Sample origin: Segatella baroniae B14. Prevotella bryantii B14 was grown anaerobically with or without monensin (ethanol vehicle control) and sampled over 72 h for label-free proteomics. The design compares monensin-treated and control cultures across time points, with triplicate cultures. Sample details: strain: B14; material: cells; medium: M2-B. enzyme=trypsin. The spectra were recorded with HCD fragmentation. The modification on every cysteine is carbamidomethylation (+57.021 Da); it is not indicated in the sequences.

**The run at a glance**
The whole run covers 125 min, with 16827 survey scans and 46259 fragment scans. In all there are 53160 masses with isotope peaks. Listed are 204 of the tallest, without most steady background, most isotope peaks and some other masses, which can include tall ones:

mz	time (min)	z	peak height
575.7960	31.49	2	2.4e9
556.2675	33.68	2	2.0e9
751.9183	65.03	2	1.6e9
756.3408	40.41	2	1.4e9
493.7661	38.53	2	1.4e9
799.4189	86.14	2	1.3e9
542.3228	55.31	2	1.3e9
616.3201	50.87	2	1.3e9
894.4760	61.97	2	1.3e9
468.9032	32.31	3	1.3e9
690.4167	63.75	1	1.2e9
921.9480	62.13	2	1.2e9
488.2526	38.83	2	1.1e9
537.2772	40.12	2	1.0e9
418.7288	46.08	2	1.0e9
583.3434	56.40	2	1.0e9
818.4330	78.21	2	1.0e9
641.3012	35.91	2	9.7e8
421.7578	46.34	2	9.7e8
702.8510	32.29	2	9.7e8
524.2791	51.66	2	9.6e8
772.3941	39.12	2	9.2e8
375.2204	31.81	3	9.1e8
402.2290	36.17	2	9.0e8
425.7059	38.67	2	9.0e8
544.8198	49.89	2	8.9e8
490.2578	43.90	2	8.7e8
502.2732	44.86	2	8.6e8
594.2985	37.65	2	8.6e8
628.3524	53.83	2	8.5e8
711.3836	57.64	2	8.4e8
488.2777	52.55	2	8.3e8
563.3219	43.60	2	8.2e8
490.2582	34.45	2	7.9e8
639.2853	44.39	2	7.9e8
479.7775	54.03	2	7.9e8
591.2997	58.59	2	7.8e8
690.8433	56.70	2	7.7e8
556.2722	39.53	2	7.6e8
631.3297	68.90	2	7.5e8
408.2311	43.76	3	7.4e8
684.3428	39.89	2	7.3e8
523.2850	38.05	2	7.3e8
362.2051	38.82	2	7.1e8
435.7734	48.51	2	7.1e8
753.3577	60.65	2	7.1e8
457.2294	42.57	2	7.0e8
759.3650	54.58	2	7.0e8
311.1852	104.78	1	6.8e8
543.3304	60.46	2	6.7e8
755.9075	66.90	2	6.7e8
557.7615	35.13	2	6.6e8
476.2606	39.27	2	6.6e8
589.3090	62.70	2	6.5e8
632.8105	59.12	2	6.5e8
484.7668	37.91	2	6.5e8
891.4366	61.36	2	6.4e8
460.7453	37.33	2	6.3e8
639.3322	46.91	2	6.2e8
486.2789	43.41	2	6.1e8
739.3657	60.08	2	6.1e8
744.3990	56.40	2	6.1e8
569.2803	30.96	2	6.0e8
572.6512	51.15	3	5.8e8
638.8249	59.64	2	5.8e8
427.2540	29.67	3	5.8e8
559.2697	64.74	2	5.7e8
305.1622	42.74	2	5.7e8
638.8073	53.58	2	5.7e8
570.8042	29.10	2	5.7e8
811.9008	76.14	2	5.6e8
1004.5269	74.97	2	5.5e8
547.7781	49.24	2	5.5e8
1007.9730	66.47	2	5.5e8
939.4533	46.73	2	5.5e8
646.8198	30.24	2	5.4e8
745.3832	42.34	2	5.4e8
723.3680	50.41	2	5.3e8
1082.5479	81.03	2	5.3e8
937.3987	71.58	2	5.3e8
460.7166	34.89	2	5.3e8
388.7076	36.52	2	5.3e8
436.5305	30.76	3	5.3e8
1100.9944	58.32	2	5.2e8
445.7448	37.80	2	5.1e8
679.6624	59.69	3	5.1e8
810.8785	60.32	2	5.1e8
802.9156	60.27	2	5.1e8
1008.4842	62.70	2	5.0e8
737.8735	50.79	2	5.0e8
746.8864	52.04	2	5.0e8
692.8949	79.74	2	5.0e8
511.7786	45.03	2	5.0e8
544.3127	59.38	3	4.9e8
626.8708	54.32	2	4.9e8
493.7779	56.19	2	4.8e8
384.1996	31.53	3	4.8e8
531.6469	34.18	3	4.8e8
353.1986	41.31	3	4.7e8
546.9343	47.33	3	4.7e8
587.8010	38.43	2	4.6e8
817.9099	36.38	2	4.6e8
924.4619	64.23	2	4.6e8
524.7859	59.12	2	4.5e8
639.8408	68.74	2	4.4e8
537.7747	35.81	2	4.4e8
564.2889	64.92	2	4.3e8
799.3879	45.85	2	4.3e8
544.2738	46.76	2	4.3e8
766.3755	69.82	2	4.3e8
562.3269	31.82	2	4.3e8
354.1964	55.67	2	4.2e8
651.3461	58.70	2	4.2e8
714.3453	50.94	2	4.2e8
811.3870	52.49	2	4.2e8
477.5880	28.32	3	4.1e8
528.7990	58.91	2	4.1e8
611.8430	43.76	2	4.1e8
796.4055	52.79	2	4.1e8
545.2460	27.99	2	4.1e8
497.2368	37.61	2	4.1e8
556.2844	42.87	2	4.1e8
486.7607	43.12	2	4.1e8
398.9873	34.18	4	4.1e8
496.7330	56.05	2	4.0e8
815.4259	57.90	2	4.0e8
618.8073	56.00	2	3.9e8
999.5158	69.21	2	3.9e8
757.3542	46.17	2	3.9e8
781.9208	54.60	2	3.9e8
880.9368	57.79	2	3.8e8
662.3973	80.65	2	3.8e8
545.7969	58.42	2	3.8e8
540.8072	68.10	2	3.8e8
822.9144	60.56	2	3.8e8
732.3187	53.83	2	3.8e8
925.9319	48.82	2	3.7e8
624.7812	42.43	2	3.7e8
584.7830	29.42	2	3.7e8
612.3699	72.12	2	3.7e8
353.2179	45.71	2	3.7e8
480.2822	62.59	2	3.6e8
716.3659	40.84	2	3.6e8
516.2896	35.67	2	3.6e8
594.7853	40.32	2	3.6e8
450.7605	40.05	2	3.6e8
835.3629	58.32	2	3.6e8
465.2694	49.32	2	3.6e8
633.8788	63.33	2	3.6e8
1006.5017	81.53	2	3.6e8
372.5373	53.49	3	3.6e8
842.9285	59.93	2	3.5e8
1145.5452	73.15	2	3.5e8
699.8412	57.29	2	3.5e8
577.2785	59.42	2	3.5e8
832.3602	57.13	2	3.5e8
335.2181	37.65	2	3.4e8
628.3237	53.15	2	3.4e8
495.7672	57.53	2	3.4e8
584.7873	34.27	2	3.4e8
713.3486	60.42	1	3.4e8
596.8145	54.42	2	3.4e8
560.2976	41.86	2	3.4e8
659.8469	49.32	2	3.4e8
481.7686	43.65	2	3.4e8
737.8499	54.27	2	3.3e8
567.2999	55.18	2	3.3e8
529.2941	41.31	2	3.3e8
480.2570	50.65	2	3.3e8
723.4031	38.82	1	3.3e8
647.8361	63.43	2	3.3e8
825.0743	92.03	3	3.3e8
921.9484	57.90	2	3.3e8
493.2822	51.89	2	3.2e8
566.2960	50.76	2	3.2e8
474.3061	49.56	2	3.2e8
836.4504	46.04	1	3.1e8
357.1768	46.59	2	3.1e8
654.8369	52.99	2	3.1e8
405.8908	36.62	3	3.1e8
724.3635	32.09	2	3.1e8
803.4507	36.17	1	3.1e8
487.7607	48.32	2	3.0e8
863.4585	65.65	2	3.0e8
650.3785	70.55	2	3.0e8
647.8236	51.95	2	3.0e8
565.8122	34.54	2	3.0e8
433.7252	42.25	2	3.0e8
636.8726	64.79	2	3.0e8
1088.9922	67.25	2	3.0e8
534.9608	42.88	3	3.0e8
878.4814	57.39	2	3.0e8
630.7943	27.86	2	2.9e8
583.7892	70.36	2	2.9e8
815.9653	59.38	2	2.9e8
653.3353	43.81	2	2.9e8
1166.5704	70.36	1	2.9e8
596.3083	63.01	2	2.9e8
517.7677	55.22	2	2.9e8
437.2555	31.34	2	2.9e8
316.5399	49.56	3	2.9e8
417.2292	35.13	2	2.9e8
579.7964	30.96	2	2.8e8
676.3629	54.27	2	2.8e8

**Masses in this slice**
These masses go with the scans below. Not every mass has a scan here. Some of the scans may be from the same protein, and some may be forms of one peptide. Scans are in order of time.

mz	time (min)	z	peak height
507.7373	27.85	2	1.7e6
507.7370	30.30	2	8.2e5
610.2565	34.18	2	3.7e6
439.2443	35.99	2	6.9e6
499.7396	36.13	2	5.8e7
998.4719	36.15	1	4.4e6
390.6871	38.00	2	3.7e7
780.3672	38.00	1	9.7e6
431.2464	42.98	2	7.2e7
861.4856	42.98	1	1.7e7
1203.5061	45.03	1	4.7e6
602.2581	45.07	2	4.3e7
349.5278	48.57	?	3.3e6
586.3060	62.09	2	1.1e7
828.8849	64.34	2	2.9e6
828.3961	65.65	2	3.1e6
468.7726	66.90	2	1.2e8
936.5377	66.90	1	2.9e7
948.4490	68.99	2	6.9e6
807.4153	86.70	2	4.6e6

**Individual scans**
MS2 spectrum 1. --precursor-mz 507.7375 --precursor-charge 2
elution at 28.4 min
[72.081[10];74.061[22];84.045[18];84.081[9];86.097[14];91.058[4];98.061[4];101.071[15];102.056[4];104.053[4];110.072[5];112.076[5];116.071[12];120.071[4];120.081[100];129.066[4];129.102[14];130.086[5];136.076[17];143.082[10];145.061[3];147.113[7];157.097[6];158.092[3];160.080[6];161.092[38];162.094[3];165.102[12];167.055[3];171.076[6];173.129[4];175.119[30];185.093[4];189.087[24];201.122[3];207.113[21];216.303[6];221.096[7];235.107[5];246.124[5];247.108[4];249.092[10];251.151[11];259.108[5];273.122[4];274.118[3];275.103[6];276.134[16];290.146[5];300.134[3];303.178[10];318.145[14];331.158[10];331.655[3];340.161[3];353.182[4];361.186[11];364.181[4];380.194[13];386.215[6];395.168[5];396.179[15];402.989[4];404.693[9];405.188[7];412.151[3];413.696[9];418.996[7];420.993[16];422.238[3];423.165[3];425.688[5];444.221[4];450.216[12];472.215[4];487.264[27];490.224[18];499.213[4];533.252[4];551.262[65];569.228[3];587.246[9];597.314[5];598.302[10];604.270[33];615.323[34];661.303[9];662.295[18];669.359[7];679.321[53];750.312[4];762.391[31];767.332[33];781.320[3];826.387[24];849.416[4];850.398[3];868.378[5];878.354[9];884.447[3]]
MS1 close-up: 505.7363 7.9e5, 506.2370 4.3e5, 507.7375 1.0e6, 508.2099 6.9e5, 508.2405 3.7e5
Candidate peptides:
* TSFQTM(ox)QR | 99%
Protein: Uncharacterized protein (PBR_1849, D8DUU6, Segatella baroniae)
Fragment matches: a_1 at 74.061, immonium Q-17 at 84.045, immonium Q at 101.071, immonium M at 104.053, immonium F at 120.081, y_1-17 at 158.092, a_2 at 161.092, a_2 isotope at 162.094, b_2-18 at 171.076, y_1 at 175.119, b_2 at 189.087, internal-SF-28 at 207.113, internal-SF at 235.107, y_4^2 at 276.134, y_2 at 303.178, b_3-18 at 318.145, y_5-18^2 at 331.158, y_5^2 at 340.161, y_3-64 at 386.215, y_6-18^2 at 404.693, y_6-17^2 at 405.188, y_6^2 at 413.696, y_3 at 450.216, y_4-64 at 487.264, y_4-18 at 533.252, y_4 at 551.262, y_5-64 at 615.323, y_5-18 at 661.303, y_5-17 at 662.295, y_5 at 679.321, y_6-64 at 762.391, y_6 at 826.387, y_7-64 at 849.416
Probably mixed in: M(ox)TYNEADR [z=2] - b_2 at 249.092, y_2 at 290.146, b_3 at 412.151, y_4 at 490.224, y_5 at 604.270, y_6 at 767.332, y_7 at 868.378

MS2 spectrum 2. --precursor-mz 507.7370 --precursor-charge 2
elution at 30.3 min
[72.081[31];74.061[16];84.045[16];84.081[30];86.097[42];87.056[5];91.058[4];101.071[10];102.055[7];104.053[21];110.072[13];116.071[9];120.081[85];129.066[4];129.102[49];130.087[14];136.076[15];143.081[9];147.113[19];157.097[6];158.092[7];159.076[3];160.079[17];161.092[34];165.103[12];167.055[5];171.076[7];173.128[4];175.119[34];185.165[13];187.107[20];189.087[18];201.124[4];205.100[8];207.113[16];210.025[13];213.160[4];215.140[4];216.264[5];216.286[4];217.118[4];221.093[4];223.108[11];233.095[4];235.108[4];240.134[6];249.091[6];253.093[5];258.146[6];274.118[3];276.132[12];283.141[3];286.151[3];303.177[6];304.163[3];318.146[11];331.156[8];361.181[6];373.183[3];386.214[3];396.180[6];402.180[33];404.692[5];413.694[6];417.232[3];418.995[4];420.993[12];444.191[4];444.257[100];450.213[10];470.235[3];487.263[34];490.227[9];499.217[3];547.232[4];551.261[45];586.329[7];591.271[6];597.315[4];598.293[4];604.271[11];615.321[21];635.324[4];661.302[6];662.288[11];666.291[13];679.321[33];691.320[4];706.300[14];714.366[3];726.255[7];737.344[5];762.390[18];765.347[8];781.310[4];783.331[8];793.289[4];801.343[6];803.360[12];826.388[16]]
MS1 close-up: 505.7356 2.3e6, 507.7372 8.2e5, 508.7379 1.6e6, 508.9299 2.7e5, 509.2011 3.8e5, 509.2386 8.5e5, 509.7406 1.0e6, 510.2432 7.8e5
The same precursor as scan 1, but 2 min later. The peaks in common include scan 1's y_1, y_2, y_3, y_4, y_4^2, y_5, y_6 and y_6^2.
Candidate peptides:
* TSFQTM(ox)QR | 99%
Protein: Uncharacterized protein (PBR_1849, D8DUU6, Segatella baroniae)
Fragment matches: a_1 at 74.061, immonium Q-17 at 84.045, immonium Q at 101.071, immonium M at 104.053, immonium F at 120.081, y_1-17 at 158.092, a_2 at 161.092, b_2-18 at 171.076, y_1 at 175.119, b_2 at 189.087, y_4^2 at 276.132, y_2-17 at 286.151, y_2 at 303.177, b_3-18 at 318.146, y_5-18^2 at 331.156, y_3-64 at 386.214, y_6-18^2 at 404.692, y_6^2 at 413.694, y_3 at 450.213, y_4-64 at 487.263, y_4 at 551.261, y_5-64 at 615.321, y_5-17 at 662.288, y_5 at 679.321, y_6-64 at 762.390, y_6 at 826.388

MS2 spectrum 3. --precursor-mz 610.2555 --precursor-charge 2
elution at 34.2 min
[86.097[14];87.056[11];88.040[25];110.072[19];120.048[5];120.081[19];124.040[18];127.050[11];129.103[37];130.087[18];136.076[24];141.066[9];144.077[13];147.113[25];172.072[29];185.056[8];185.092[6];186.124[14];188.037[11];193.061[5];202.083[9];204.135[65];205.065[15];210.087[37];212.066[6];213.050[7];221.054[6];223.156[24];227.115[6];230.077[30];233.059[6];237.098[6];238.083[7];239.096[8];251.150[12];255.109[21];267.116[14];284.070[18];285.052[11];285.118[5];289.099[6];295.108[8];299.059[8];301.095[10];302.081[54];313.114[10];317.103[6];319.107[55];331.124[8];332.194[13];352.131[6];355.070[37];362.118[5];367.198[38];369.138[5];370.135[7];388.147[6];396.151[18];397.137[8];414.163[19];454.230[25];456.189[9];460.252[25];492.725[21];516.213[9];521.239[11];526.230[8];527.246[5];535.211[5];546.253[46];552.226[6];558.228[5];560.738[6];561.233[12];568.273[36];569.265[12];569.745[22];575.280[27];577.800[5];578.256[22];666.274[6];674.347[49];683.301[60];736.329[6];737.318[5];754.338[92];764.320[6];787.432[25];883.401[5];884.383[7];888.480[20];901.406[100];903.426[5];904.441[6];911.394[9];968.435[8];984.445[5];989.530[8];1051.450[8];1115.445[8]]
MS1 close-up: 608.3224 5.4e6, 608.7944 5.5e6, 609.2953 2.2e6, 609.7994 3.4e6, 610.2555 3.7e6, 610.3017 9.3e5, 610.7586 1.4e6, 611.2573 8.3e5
Candidate peptides:
* NGM(ox)FADNSYGK | 99%
Protein: Uncharacterized protein (PBR_1849, D8DUU6, Segatella baroniae)
Fragment matches: a_1 at 87.056, immonium D at 88.040, immonium F at 120.081, y_1-18 at 129.103, y_1-17 at 130.087, immonium Y at 136.076, a_2 at 144.077, y_1 at 147.113, b_2 at 172.072, y_2-18 at 186.124, internal-NS at 202.083, y_2 at 204.135, internal-GM(ox) at 205.065, internal-DN at 230.077, b_3-64 at 255.109, b_3-18 at 301.095, b_3-17 at 302.081, b_3 at 319.107, internal-GM(ox)F at 352.131, y_3 at 367.198, internal-ADNS at 388.147, y_4 at 454.230, y_9-17^2 at 516.213, y_5 at 568.273, prec-64^2 at 578.256, y_6-17 at 666.274, y_6 at 683.301, y_7-18 at 736.329, y_7-17 at 737.318, y_7 at 754.338, y_8-18 at 883.401, y_8-17 at 884.383, y_8 at 901.406, y_9-64 at 984.445

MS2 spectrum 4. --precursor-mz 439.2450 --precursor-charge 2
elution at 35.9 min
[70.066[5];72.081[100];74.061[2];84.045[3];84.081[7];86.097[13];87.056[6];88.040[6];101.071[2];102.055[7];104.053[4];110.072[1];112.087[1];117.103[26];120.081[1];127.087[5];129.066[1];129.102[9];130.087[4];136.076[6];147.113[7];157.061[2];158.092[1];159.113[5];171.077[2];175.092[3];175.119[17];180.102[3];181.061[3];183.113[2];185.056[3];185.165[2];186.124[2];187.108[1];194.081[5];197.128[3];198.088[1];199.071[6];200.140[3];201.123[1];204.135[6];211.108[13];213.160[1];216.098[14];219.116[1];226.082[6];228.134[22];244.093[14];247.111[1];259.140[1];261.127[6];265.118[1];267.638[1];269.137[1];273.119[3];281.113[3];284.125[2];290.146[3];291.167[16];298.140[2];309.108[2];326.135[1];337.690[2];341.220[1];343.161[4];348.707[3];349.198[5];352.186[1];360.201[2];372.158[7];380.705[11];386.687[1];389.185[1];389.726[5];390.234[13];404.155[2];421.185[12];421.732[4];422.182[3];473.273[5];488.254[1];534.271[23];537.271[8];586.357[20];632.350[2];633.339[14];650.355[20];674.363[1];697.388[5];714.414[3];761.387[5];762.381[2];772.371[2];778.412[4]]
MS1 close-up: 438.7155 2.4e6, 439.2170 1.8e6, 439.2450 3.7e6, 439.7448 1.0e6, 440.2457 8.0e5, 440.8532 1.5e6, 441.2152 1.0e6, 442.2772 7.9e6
Candidate peptides:
* VQLM(ox)VSGK | 99%
Protein: Uncharacterized protein (PBR_1849, D8DUU6, Segatella baroniae)
Fragment matches: immonium V at 72.081, immonium Q-17 at 84.045, immonium K-17 at 84.081, immonium L/I at 86.097, immonium Q at 101.071, immonium M at 104.053, y_1-18 at 129.102, y_1-17 at 130.087, y_1 at 147.113, y_2-18 at 186.124, y_2-17 at 187.108, a_2 at 200.140, y_2 at 204.135, b_2-17 at 211.108, internal-M(ox)V-28 at 219.116, b_2 at 228.134, internal-M(ox)V at 247.111, internal-LM(ox) at 261.127, y_5^2 at 269.137, y_3 at 291.167, b_3 at 341.220, y_7-18^2 at 380.705, internal-QLM(ox) at 389.185, y_4 at 390.234, y_5-64 at 473.273, b_4 at 488.254, y_5 at 537.271, y_6-64 at 586.357, y_6-18 at 632.350, y_6 at 650.355, y_7-64 at 714.414, y_7-17 at 761.387, y_7 at 778.412

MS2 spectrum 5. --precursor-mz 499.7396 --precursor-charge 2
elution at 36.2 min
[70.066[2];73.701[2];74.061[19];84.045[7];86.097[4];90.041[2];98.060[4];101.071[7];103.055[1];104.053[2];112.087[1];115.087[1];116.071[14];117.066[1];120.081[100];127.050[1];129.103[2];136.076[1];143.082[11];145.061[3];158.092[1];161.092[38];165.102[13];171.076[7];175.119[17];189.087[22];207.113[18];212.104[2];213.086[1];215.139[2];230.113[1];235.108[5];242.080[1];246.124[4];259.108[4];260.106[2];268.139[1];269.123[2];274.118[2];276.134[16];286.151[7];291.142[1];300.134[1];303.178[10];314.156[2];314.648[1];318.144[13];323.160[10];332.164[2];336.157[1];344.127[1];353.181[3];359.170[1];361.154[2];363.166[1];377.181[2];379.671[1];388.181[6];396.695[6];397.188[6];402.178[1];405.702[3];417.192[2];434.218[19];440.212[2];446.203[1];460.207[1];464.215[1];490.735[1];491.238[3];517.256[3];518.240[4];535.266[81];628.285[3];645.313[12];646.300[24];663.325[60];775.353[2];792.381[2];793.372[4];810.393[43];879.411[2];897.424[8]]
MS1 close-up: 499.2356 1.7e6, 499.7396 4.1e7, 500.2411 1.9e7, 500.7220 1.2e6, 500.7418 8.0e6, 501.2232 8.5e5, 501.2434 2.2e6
Relative to scan 2, the neutral mass is about 15.99 Da lighter. The peaks in common include that scan's b_2, y_1 and y_2. Shifted by that mass, divided by the ion's charge: scan 2's y_3 to 434.218, y_4 to 535.266, y_4^2 to 268.139, y_5 to 663.325, y_6 to 810.393.
Candidate peptides:
* TSFQTMQR | 99%
Protein: Uncharacterized protein (PBR_1849, D8DUU6, Segatella baroniae)
Fragment matches: a_1 at 74.061, immonium Q-17 at 84.045, immonium Q at 101.071, immonium M at 104.053, immonium R-17 at 112.087, immonium F at 120.081, y_1-17 at 158.092, a_2 at 161.092, b_2-18 at 171.076, y_1 at 175.119, b_2 at 189.087, internal-SF-28 at 207.113, internal-QT-18 at 212.104, internal-QT at 230.113, internal-SF at 235.108, internal-MQ at 260.106, y_4^2 at 268.139, internal-FQ at 276.134, y_2-17 at 286.151, y_2 at 303.178, b_3-18 at 318.144, y_5-18^2 at 323.160, y_5^2 at 332.164, b_3 at 336.157, internal-FQT-18 at 359.170, internal-QTM at 361.154, internal-SFQ at 363.166, internal-FQT at 377.181, y_6-18^2 at 396.695, y_6-17^2 at 397.188, y_6^2 at 405.702, y_3-17 at 417.192, y_3 at 434.218, y_7-18^2 at 440.212, b_4-18 at 446.203, b_4 at 464.215, prec-18^2 at 490.735, y_4-18 at 517.256, y_4-17 at 518.240, y_4 at 535.266, y_5-18 at 645.313, y_5-17 at 646.300, y_5 at 663.325, y_6-18 at 792.381, y_6-17 at 793.372, y_6 at 810.393, y_7-18 at 879.411, y_7 at 897.424

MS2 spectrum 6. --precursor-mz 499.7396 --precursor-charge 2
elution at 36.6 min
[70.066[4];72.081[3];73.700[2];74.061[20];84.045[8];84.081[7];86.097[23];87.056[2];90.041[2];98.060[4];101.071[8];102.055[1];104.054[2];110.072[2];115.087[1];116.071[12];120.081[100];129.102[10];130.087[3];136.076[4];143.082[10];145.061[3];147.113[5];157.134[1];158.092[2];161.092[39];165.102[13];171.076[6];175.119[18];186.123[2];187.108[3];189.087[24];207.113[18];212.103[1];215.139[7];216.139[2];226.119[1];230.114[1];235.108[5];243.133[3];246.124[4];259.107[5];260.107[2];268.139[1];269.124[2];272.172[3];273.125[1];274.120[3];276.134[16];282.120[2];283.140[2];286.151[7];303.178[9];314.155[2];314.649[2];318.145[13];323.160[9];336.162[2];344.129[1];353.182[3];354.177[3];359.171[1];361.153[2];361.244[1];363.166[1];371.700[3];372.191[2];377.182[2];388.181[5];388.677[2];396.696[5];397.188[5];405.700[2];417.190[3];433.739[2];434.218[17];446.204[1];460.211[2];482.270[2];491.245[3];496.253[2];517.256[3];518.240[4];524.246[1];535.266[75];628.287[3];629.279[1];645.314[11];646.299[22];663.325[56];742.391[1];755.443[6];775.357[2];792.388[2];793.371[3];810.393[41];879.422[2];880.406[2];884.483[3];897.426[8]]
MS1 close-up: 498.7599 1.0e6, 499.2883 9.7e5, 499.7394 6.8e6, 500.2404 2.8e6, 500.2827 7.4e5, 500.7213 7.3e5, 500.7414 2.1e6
Same precursor as scan 5 and at about the same time. The peaks in common include that scan's y_2, y_3, y_4, y_4^2, y_5, y_6, y_6^2 and y_7.
Candidate peptides:
* TSFQTMQR | 99%
Protein: Uncharacterized protein (PBR_1849, D8DUU6, Segatella baroniae)
Fragment matches: a_1 at 74.061, immonium Q-17 at 84.045, immonium Q at 101.071, immonium M at 104.054, immonium F at 120.081, y_1-17 at 158.092, a_2 at 161.092, b_2-18 at 171.076, y_1 at 175.119, b_2 at 189.087, internal-SF-28 at 207.113, internal-QT-18 at 212.103, internal-QT at 230.114, internal-SF at 235.108, internal-MQ at 260.107, y_4^2 at 268.139, internal-FQ at 276.134, y_2-17 at 286.151, y_2 at 303.178, b_3-18 at 318.145, y_5-18^2 at 323.160, internal-FQT-18 at 359.171, internal-QTM at 361.153, internal-SFQ at 363.166, internal-FQT at 377.182, y_6-18^2 at 396.696, y_6-17^2 at 397.188, y_6^2 at 405.700, y_3-17 at 417.190, y_3 at 434.218, b_4-18 at 446.204, y_4-18 at 517.256, y_4-17 at 518.240, y_4 at 535.266, y_5-18 at 645.314, y_5-17 at 646.299, y_5 at 663.325, y_6-18 at 792.388, y_6-17 at 793.371, y_6 at 810.393, y_7-18 at 879.422, y_7-17 at 880.406, y_7 at 897.426

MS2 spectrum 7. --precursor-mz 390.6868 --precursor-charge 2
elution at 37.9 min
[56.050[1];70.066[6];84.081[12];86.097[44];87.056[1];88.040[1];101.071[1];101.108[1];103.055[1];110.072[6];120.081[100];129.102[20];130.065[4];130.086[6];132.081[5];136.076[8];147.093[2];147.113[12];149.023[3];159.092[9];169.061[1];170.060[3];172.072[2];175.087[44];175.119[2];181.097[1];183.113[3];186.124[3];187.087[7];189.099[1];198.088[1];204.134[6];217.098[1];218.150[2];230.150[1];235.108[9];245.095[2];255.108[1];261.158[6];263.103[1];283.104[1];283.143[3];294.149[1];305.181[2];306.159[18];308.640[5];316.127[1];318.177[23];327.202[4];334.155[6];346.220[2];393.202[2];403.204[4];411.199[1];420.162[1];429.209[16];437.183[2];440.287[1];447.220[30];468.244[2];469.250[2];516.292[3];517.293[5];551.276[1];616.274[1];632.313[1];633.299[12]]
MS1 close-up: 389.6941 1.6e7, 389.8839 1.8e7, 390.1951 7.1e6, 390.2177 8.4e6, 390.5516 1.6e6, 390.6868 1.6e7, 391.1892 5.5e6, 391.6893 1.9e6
Candidate peptides:
* FWEGGGK | 99%
Protein: Uncharacterized protein (PBR_1849, D8DUU6, Segatella baroniae)
Fragment matches: immonium K-17 at 84.081, immonium K at 101.108, immonium F at 120.081, y_1-18 at 129.102, y_1-17 at 130.086, y_1 at 147.113, immonium W at 159.092, internal-GGG at 172.072, y_2-18 at 186.124, y_2 at 204.134, y_3 at 261.158, a_2 at 306.159, y_6-17^2 at 308.640, internal-WE at 316.127, y_4 at 318.177, b_2 at 334.155, y_5-18 at 429.209, y_5 at 447.220, y_6-17 at 616.274, y_6 at 633.299

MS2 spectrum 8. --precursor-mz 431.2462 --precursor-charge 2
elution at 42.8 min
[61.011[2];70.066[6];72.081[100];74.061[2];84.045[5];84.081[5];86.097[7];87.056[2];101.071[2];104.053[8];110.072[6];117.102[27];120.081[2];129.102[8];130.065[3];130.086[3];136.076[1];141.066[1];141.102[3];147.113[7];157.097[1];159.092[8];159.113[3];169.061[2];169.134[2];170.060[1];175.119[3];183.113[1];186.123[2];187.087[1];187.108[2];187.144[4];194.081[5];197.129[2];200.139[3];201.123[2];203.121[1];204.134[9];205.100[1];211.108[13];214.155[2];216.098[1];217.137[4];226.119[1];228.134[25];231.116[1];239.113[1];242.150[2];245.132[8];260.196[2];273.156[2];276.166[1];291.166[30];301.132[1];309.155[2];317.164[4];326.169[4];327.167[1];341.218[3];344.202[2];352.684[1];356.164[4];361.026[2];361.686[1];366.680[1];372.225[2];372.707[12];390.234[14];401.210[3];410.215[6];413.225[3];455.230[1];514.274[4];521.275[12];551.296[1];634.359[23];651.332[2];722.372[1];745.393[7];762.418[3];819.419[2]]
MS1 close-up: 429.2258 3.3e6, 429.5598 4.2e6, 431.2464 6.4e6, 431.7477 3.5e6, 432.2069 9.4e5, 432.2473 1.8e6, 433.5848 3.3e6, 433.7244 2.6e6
Relative to scan 4, this peptide measures about 16.00 Da lighter. The peaks in common include scan 4's b_2, b_3, y_1, y_2, y_3 and y_4. Shifted by that mass: that scan's y_5 to 521.275, y_6 to 634.359, y_7 to 762.418.
Candidate peptides:
* VQLMVSGK | 99%
Protein: Uncharacterized protein (PBR_1849, D8DUU6, Segatella baroniae)
Fragment matches: immonium V at 72.081, immonium Q-17 at 84.045, immonium K-17 at 84.081, immonium L/I at 86.097, immonium Q at 101.071, immonium M at 104.053, y_1-18 at 129.102, y_1-17 at 130.086, y_1 at 147.113, y_2-18 at 186.123, y_2-17 at 187.108, a_2 at 200.139, internal-MV-28 at 203.121, y_2 at 204.134, b_2-17 at 211.108, internal-QL-28 at 214.155, internal-LM-28 at 217.137, b_2 at 228.134, internal-MV at 231.116, internal-QL at 242.150, internal-LM at 245.132, y_3-18 at 273.156, y_3 at 291.166, b_3 at 341.218, internal-LMV at 344.202, y_4-18 at 372.225, y_7-18^2 at 372.707, y_4 at 390.234, b_4-17 at 455.230, y_5 at 521.275, y_6 at 634.359, y_7-17 at 745.393, y_7 at 762.418
Probably mixed in: EGSVWNTMPAHTHTR [z=4] - y_1 at 175.119, y_2 at 276.166, y_3 at 413.225, y_4 at 514.274, y_5 at 651.332, y_6 at 722.372, y_7 at 819.419

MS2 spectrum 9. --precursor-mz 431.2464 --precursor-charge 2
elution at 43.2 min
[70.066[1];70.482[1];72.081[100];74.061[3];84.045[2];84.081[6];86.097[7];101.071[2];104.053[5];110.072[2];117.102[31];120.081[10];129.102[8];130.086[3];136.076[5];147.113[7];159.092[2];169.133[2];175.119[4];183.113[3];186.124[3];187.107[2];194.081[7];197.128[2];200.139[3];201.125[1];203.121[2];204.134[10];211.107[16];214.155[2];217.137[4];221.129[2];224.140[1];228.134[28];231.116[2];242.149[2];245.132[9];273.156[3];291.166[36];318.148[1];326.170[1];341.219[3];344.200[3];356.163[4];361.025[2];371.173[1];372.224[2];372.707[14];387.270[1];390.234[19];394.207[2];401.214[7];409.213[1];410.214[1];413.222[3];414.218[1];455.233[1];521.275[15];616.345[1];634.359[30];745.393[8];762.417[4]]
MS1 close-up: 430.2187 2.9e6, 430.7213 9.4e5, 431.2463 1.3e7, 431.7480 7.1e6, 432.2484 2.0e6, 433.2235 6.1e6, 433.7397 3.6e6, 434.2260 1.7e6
The same precursor as scan 8 and at about the same time. The peaks in common include that scan's b_3, y_1, y_2, y_3, y_4, y_5, y_6 and y_7.
Candidate peptides:
* VQLMVSGK | 99%
Protein: Uncharacterized protein (PBR_1849, D8DUU6, Segatella baroniae)
Fragment matches: immonium V at 72.081, immonium Q-17 at 84.045, immonium K-17 at 84.081, immonium L/I at 86.097, immonium Q at 101.071, immonium M at 104.053, y_1-18 at 129.102, y_1-17 at 130.086, y_1 at 147.113, y_2-18 at 186.124, y_2-17 at 187.107, a_2 at 200.139, internal-MV-28 at 203.121, y_2 at 204.134, b_2-17 at 211.107, internal-QL-28 at 214.155, internal-LM-28 at 217.137, b_2 at 228.134, internal-MV at 231.116, internal-QL at 242.149, internal-LM at 245.132, y_3-18 at 273.156, y_3 at 291.166, internal-MVS at 318.148, b_3 at 341.219, internal-LMV at 344.200, y_4-18 at 372.224, y_7-18^2 at 372.707, y_4 at 390.234, b_4-17 at 455.233, y_5 at 521.275, y_6-18 at 616.345, y_6 at 634.359, y_7-17 at 745.393, y_7 at 762.417

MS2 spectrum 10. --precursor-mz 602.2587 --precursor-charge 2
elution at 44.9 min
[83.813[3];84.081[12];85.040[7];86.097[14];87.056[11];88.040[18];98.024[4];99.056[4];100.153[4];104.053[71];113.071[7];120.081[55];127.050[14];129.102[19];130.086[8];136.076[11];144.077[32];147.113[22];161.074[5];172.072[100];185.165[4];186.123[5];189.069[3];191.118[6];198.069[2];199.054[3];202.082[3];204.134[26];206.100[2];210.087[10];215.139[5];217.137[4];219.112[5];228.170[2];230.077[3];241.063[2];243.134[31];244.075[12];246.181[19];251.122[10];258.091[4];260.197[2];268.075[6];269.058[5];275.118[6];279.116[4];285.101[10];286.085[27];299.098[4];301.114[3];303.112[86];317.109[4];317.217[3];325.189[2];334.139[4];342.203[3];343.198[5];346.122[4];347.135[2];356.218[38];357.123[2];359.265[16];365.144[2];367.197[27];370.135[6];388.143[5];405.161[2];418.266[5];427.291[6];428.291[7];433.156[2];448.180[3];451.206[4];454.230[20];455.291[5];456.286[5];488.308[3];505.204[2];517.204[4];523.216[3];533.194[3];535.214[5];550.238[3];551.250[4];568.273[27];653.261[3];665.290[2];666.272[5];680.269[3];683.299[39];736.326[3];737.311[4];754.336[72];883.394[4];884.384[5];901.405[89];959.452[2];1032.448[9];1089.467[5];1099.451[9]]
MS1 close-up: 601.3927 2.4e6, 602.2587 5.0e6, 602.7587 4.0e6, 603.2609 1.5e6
Against scan 3, the neutral mass is about 15.99 Da lighter. Shared peaks include scan 3's y_1, y_2, y_3, y_4, y_5, y_6, y_7 and y_8. Shifted by that mass: scan 3's b_3 to 303.112.
Candidate peptides:
* NGMFADNSYGK | 99%
Protein: Uncharacterized protein (PBR_1849, D8DUU6, Segatella baroniae)
Fragment matches: immonium K-17 at 84.081, a_1 at 87.056, immonium D at 88.040, immonium M at 104.053, immonium F at 120.081, y_1-18 at 129.102, y_1-17 at 130.086, immonium Y at 136.076, a_2 at 144.077, y_1 at 147.113, internal-GM-28 at 161.074, b_2 at 172.072, y_2-18 at 186.123, internal-GM at 189.069, internal-FA-28 at 191.118, internal-NS at 202.082, y_2 at 204.134, internal-FA at 219.112, internal-DN at 230.077, internal-MF-28 at 251.122, a_3 at 275.118, internal-MF at 279.116, b_3-18 at 285.101, b_3-17 at 286.085, internal-DNS-18 at 299.098, internal-ADN at 301.114, b_3 at 303.112, internal-DNS at 317.109, internal-FAD at 334.139, internal-NSY-18 at 347.135, internal-NSY at 365.144, y_3 at 367.197, internal-ADNS at 388.143, b_4-17 at 433.156, internal-FADN at 448.180, y_8^2 at 451.206, y_4 at 454.230, y_5-17 at 551.250, y_5 at 568.273, y_6-18 at 665.290, y_6-17 at 666.272, y_6 at 683.299, y_7-18 at 736.326, y_7-17 at 737.311, y_7 at 754.336, y_8-18 at 883.394, y_8-17 at 884.384, y_8 at 901.405, y_9 at 1032.448, y_10 at 1089.467

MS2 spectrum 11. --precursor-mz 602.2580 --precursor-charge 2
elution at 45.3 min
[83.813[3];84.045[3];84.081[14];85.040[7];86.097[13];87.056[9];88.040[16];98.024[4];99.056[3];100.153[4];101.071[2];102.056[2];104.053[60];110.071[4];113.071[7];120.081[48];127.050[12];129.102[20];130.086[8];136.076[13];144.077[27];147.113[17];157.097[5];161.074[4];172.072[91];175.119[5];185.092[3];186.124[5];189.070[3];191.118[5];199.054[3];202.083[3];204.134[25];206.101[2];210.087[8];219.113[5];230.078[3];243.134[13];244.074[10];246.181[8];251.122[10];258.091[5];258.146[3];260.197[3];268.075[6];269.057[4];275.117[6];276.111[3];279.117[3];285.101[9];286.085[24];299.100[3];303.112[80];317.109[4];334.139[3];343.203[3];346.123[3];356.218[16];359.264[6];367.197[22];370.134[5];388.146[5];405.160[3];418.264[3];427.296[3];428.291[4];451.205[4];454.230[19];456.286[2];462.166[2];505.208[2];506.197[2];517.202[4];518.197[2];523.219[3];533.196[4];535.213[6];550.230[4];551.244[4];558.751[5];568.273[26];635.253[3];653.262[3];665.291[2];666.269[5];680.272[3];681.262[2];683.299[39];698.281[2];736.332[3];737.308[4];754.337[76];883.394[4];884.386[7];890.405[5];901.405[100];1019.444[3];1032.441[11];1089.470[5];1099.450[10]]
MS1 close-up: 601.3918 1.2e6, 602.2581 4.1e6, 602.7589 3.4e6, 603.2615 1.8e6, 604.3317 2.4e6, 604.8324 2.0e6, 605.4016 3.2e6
The same precursor as scan 10 and at about the same time. The peaks in common include scan 10's y_4, y_5, y_6, y_7, y_8, y_8^2, y_9 and y_10.
Candidate peptides:
* NGMFADNSYGK | 99%
Protein: Uncharacterized protein (PBR_1849, D8DUU6, Segatella baroniae)
Fragment matches: immonium K-17 at 84.081, a_1 at 87.056, immonium D at 88.040, immonium M at 104.053, immonium F at 120.081, y_1-18 at 129.102, y_1-17 at 130.086, immonium Y at 136.076, a_2 at 144.077, y_1 at 147.113, internal-GM-28 at 161.074, b_2 at 172.072, y_2-18 at 186.124, internal-GM at 189.070, internal-FA-28 at 191.118, internal-NS at 202.083, y_2 at 204.134, internal-FA at 219.113, internal-DN at 230.078, internal-MF-28 at 251.122, a_3 at 275.117, internal-MF at 279.117, b_3-18 at 285.101, b_3-17 at 286.085, internal-DNS-18 at 299.100, b_3 at 303.112, internal-DNS at 317.109, internal-FAD at 334.139, y_3 at 367.197, internal-ADNS at 388.146, y_8^2 at 451.205, y_4 at 454.230, y_5-17 at 551.244, y_5 at 568.273, y_6-18 at 665.291, y_6-17 at 666.269, y_6 at 683.299, y_7-18 at 736.332, y_7-17 at 737.308, y_7 at 754.337, y_8-18 at 883.394, y_8-17 at 884.386, y_8 at 901.405, y_9 at 1032.441, y_10 at 1089.470

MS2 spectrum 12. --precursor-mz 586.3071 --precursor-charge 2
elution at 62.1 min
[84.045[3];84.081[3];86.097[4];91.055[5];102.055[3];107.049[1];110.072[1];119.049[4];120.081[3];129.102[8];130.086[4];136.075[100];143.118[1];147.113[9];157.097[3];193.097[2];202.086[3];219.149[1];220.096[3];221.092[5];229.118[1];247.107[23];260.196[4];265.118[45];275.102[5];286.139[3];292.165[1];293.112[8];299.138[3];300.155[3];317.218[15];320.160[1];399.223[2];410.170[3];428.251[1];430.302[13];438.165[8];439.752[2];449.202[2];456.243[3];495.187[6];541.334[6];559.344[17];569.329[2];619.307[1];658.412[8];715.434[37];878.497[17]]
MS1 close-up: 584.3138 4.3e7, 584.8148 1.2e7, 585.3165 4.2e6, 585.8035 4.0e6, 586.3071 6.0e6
Candidate peptides:
* EYYGVELGLK via the M+1 peak | 99%
Protein: Uncharacterized protein (PBR_1849, D8DUU6, Segatella baroniae)
Fragment matches: immonium E-18 at 84.045, immonium K-17 at 84.081, immonium L/I at 86.097, a_1 at 102.055, y_1-18 at 129.102, y_1-17 at 130.086, immonium Y at 136.075, y_1 at 147.113, internal-GV at 157.097, internal-YG-28 at 193.097, internal-YG at 221.092, internal-VE at 229.118, y_2 at 260.196, a_2 at 265.118, b_2-18 at 275.102, internal-GVE at 286.139, b_2 at 293.112, internal-ELG at 300.155, y_3 at 317.218, internal-YGV at 320.160, internal-GVEL at 399.223, y_4 at 430.302, b_3-18 at 438.165, y_8^2 at 439.752, internal-YGVE at 449.202, b_4-18 at 495.187, y_5-18 at 541.334, y_5 at 559.344, y_6 at 658.412, y_7 at 715.434, y_8 at 878.497

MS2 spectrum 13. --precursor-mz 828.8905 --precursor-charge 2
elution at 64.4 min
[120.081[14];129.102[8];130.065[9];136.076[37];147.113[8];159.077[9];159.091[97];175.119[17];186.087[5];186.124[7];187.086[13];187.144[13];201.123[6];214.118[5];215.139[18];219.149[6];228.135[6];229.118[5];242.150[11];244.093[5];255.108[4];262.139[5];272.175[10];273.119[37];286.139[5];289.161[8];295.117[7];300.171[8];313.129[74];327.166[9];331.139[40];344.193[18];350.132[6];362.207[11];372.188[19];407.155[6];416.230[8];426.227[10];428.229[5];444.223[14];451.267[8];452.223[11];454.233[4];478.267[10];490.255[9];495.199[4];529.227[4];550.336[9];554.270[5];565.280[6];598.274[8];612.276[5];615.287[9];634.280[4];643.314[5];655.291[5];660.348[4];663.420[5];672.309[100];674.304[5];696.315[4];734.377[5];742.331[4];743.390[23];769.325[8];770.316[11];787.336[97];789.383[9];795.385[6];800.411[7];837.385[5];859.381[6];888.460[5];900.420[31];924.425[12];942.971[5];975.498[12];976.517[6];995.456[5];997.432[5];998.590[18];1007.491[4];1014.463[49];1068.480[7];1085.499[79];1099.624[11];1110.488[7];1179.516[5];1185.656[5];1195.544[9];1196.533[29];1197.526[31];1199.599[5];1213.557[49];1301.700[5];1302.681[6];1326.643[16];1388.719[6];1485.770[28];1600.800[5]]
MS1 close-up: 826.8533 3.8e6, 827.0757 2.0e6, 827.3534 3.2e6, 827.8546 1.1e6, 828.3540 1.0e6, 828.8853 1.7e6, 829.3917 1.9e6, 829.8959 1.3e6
Candidate peptides:
* GSWLQANIN(deam)GYYNR | 99%
Protein: Uncharacterized protein (PBR_1849, D8DUU6, Segatella baroniae)
Fragment matches: immonium Y at 136.076, immonium W at 159.091, y_1 at 175.119, internal-AN at 186.087, internal-IN(deam)-28 at 201.123, internal-NI at 228.135, internal-IN(deam) at 229.118, internal-LQ at 242.150, internal-WL-28 at 272.175, internal-IN(deam)G at 286.139, y_2 at 289.161, internal-WL at 300.171, b_3-18 at 313.129, b_3 at 331.139, a_4 at 416.230, internal-WLQ at 428.229, b_4 at 444.223, y_3 at 452.223, b_5-18 at 554.270, y_4 at 615.287, b_6 at 643.314, y_5 at 672.309, y_6-17 at 770.316, y_6 at 787.336, y_7 at 900.420, y_8-17 at 997.432, y_8 at 1014.463, y_9-17 at 1068.480, y_9 at 1085.499, y_10-17 at 1196.533, y_10-17 isotope at 1197.526, y_10 at 1213.557, y_11 at 1326.643

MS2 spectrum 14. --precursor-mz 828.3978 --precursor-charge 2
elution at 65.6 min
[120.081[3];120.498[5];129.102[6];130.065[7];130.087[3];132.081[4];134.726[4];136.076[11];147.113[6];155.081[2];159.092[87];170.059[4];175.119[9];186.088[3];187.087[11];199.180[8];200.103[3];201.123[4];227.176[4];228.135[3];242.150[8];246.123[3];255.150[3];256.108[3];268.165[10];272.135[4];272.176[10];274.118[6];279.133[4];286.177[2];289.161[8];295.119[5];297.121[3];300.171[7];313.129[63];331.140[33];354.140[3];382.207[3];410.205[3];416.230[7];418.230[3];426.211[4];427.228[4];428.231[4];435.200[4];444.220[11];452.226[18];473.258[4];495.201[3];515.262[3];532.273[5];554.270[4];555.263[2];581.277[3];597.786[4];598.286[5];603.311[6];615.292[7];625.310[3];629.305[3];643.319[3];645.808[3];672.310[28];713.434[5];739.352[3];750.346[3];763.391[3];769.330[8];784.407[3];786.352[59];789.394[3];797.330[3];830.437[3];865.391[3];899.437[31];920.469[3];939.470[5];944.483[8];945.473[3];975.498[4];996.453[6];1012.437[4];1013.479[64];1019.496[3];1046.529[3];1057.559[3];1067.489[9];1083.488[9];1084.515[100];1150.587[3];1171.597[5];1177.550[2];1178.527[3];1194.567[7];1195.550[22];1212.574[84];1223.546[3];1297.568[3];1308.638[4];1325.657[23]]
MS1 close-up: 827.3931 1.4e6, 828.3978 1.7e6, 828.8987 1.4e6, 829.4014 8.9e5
Relative to scan 13, the neutral mass is about 0.99 Da lighter. The peaks in common include that scan's b_3, b_4, b_6, y_1, y_2, y_3, y_4 and y_5. Moved by the same mass: that scan's y_6 to 786.352, y_7 to 899.437, y_8 to 1013.479, y_9 to 1084.515, y_10 to 1212.574.
Candidate peptides:
* GSWLQANINGYYNR | 99%
Protein: Uncharacterized protein (PBR_1849, D8DUU6, Segatella baroniae)
Fragment matches: immonium Y at 136.076, immonium W at 159.092, y_1 at 175.119, internal-AN at 186.088, internal-QA at 200.103, internal-NI at 228.135, internal-LQ at 242.150, internal-SW-28 at 246.123, internal-SW-18 at 256.108, y_2-17 at 272.135, internal-WL-28 at 272.176, internal-SW at 274.118, y_2 at 289.161, internal-WL at 300.171, b_3-18 at 313.129, b_3 at 331.140, a_4 at 416.230, b_4-18 at 426.211, internal-LQAN at 427.228, internal-WLQ at 428.231, y_3-17 at 435.200, b_4 at 444.220, y_3 at 452.226, internal-SWLQ at 515.262, b_5-18 at 554.270, y_4 at 615.292, b_6-18 at 625.310, b_6 at 643.319, y_5 at 672.310, b_7-18 at 739.352, y_6-17 at 769.330, y_6 at 786.352, y_7 at 899.437, y_8-17 at 996.453, y_8 at 1013.479, y_9-17 at 1067.489, y_9 at 1084.515, y_10-17 at 1195.550, y_10 at 1212.574, y_11-17 at 1308.638, y_11 at 1325.657

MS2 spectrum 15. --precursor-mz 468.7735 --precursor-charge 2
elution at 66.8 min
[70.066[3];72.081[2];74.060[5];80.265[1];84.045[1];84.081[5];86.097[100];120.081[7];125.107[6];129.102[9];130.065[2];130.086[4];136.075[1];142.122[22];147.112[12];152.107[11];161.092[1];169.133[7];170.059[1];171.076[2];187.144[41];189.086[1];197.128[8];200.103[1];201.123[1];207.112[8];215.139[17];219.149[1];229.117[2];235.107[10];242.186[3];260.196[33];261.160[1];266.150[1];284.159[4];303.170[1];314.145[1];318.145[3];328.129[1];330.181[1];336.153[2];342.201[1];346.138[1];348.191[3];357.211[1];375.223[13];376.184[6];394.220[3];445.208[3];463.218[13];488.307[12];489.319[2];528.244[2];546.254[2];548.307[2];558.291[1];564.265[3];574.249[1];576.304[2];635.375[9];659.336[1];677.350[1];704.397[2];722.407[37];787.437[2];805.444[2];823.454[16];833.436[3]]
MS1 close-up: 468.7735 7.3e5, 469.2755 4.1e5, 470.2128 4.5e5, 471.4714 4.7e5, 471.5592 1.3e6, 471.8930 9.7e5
Candidate peptides:
* LTSFLDLK | 99%
Protein: Uncharacterized protein (PBR_1849, D8DUU6, Segatella baroniae)
Fragment matches: immonium T at 74.060, immonium K-17 at 84.081, immonium L/I at 86.097, immonium F at 120.081, y_1-18 at 129.102, y_1-17 at 130.086, y_1 at 147.112, internal-TS-28 at 161.092, internal-TS-18 at 171.076, a_2 at 187.144, internal-TS at 189.086, b_2-18 at 197.128, internal-LD-28 at 201.123, internal-SF-28 at 207.112, b_2 at 215.139, internal-LD at 229.117, internal-SF at 235.107, y_2-18 at 242.186, y_2 at 260.196, internal-FL at 261.160, b_3-18 at 284.159, internal-TSF-18 at 318.145, internal-SFL-18 at 330.181, internal-TSF at 336.153, internal-LDL at 342.201, internal-SFL at 348.191, y_3-18 at 357.211, y_3 at 375.223, internal-FLD at 376.184, internal-SFLD at 463.218, y_4 at 488.307, y_5 at 635.375, b_6-18 at 659.336, b_6 at 677.350, y_6-18 at 704.397, y_6 at 722.407, y_7-18 at 805.444, y_7 at 823.454

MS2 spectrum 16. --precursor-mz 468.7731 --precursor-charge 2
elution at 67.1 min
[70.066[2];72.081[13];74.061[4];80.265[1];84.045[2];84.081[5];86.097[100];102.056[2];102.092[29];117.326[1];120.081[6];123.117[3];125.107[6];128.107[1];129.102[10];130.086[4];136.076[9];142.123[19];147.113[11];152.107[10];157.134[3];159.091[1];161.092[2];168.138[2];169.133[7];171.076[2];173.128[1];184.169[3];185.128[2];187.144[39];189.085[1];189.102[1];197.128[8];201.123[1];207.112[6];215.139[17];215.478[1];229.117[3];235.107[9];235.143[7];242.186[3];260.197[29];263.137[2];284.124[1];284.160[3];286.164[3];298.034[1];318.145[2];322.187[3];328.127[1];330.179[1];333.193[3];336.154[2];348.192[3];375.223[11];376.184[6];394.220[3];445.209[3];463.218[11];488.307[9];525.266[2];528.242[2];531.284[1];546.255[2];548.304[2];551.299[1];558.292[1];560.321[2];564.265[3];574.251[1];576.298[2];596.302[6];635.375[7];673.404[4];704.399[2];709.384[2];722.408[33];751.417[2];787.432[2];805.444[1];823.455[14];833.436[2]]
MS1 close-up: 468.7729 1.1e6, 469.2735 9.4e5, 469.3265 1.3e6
The same precursor as scan 15 and at about the same time. Shared peaks include that scan's b_2, y_1, y_2, y_3, y_4, y_5, y_6 and y_7.
Candidate peptides:
* LTSFLDLK | 99%
Protein: Uncharacterized protein (PBR_1849, D8DUU6, Segatella baroniae)
Fragment matches: immonium T at 74.061, immonium K-17 at 84.081, immonium L/I at 86.097, immonium F at 120.081, y_1-18 at 129.102, y_1-17 at 130.086, y_1 at 147.113, internal-TS-28 at 161.092, internal-TS-18 at 171.076, a_2 at 187.144, internal-TS at 189.085, b_2-18 at 197.128, internal-LD-28 at 201.123, internal-SF-28 at 207.112, b_2 at 215.139, internal-LD at 229.117, internal-SF at 235.107, y_2-18 at 242.186, y_2 at 260.197, b_3-18 at 284.160, internal-TSF-18 at 318.145, internal-SFL-18 at 330.179, internal-TSF at 336.154, internal-SFL at 348.192, y_3 at 375.223, internal-FLD at 376.184, internal-SFLD at 463.218, y_4 at 488.307, y_5 at 635.375, y_6-18 at 704.399, y_6 at 722.408, y_7-18 at 805.444, y_7 at 823.455

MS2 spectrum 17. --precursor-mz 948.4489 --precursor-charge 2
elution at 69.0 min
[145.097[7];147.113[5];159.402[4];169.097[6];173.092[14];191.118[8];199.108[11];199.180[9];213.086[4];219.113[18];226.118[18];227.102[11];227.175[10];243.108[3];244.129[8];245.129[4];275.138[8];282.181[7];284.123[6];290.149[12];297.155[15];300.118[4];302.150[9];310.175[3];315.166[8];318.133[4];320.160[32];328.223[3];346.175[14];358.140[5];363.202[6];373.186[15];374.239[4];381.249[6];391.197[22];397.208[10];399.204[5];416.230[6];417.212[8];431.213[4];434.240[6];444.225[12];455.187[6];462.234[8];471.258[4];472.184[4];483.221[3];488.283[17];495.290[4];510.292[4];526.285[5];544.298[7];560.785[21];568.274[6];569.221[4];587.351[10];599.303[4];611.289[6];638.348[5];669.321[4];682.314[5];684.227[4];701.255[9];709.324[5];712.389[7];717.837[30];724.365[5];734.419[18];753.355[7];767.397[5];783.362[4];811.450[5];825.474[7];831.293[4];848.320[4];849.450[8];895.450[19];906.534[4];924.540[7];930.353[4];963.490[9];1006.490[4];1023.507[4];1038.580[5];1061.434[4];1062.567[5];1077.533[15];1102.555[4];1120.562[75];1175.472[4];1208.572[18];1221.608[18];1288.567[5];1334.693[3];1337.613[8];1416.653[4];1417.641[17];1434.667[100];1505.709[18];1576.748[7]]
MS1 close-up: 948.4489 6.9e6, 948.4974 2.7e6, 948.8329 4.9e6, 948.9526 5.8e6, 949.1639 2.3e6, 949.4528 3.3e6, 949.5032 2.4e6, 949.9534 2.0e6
Candidate peptides:
* TAFAAPEMNNDFVNNLK | 99%
Protein: Uncharacterized protein (PBR_1849, D8DUU6, Segatella baroniae)
Fragment matches: a_2 at 145.097, y_1 at 147.113, internal-AP at 169.097, b_2 at 173.092, internal-AF-28 at 191.118, internal-PE-28 at 199.108, internal-AF at 219.113, internal-PE at 227.102, internal-AFA at 290.149, b_3-18 at 302.150, b_3 at 320.160, a_4 at 363.202, b_4-18 at 373.186, y_3 at 374.239, b_4 at 391.197, a_5 at 434.240, b_5-18 at 444.225, b_5 at 462.234, y_4-17 at 471.258, internal-PEMN at 472.184, y_4 at 488.283, y_5 at 587.351, internal-PEMNND at 701.255, y_12-17^2 at 709.324, y_12^2 at 717.837, y_6 at 734.419, y_13^2 at 753.355, y_7 at 849.450, y_8 at 963.490, y_9 at 1077.533, y_10 at 1208.572, y_11 at 1337.613, y_12-18 at 1416.653, y_12-17 at 1417.641, y_12 at 1434.667, y_13 at 1505.709, y_14 at 1576.748

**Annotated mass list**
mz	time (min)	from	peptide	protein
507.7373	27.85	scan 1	TSFQTM(ox)QR	Uncharacterized protein (D8DUU6)
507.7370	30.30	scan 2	TSFQTM(ox)QR	Uncharacterized protein (D8DUU6)
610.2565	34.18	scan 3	NGM(ox)FADNSYGK	Uncharacterized protein (D8DUU6)
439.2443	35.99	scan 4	VQLM(ox)VSGK	Uncharacterized protein (D8DUU6)
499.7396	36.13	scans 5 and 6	TSFQTMQR	Uncharacterized protein (D8DUU6)
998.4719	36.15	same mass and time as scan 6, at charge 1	TSFQTMQR	Uncharacterized protein (D8DUU6)
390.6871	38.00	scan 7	FWEGGGK	Uncharacterized protein (D8DUU6)
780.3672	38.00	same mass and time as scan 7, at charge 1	FWEGGGK	Uncharacterized protein (D8DUU6)
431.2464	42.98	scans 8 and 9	VQLMVSGK	Uncharacterized protein (D8DUU6)
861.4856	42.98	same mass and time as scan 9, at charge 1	VQLMVSGK	Uncharacterized protein (D8DUU6)
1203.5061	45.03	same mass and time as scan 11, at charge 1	NGMFADNSYGK	Uncharacterized protein (D8DUU6)
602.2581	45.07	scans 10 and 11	NGMFADNSYGK	Uncharacterized protein (D8DUU6)
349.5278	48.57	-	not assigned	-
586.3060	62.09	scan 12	EYYGVELGLK via the M+1 peak	Uncharacterized protein (D8DUU6)
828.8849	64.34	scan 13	GSWLQANIN(deam)GYYNR	Uncharacterized protein (D8DUU6)
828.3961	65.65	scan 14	GSWLQANINGYYNR	Uncharacterized protein (D8DUU6)
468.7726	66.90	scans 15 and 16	LTSFLDLK	Uncharacterized protein (D8DUU6)
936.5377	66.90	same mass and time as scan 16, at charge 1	LTSFLDLK	Uncharacterized protein (D8DUU6)
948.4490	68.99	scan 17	TAFAAPEMNNDFVNNLK	Uncharacterized protein (D8DUU6)
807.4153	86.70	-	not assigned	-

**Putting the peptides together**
- Scans 1, 2, 3, 4, 5, 6, 7, 8, 9, 10, 11, 12, 13, 14, 15, 16 and 17: 8 peptides of Uncharacterized protein (PBR_1849, D8DUU6, Segatella baroniae). These scans cover residues 497-512, 518-528, 534-540, 568-584, 599-612, 641-650 and 653-660 of its 849 residues.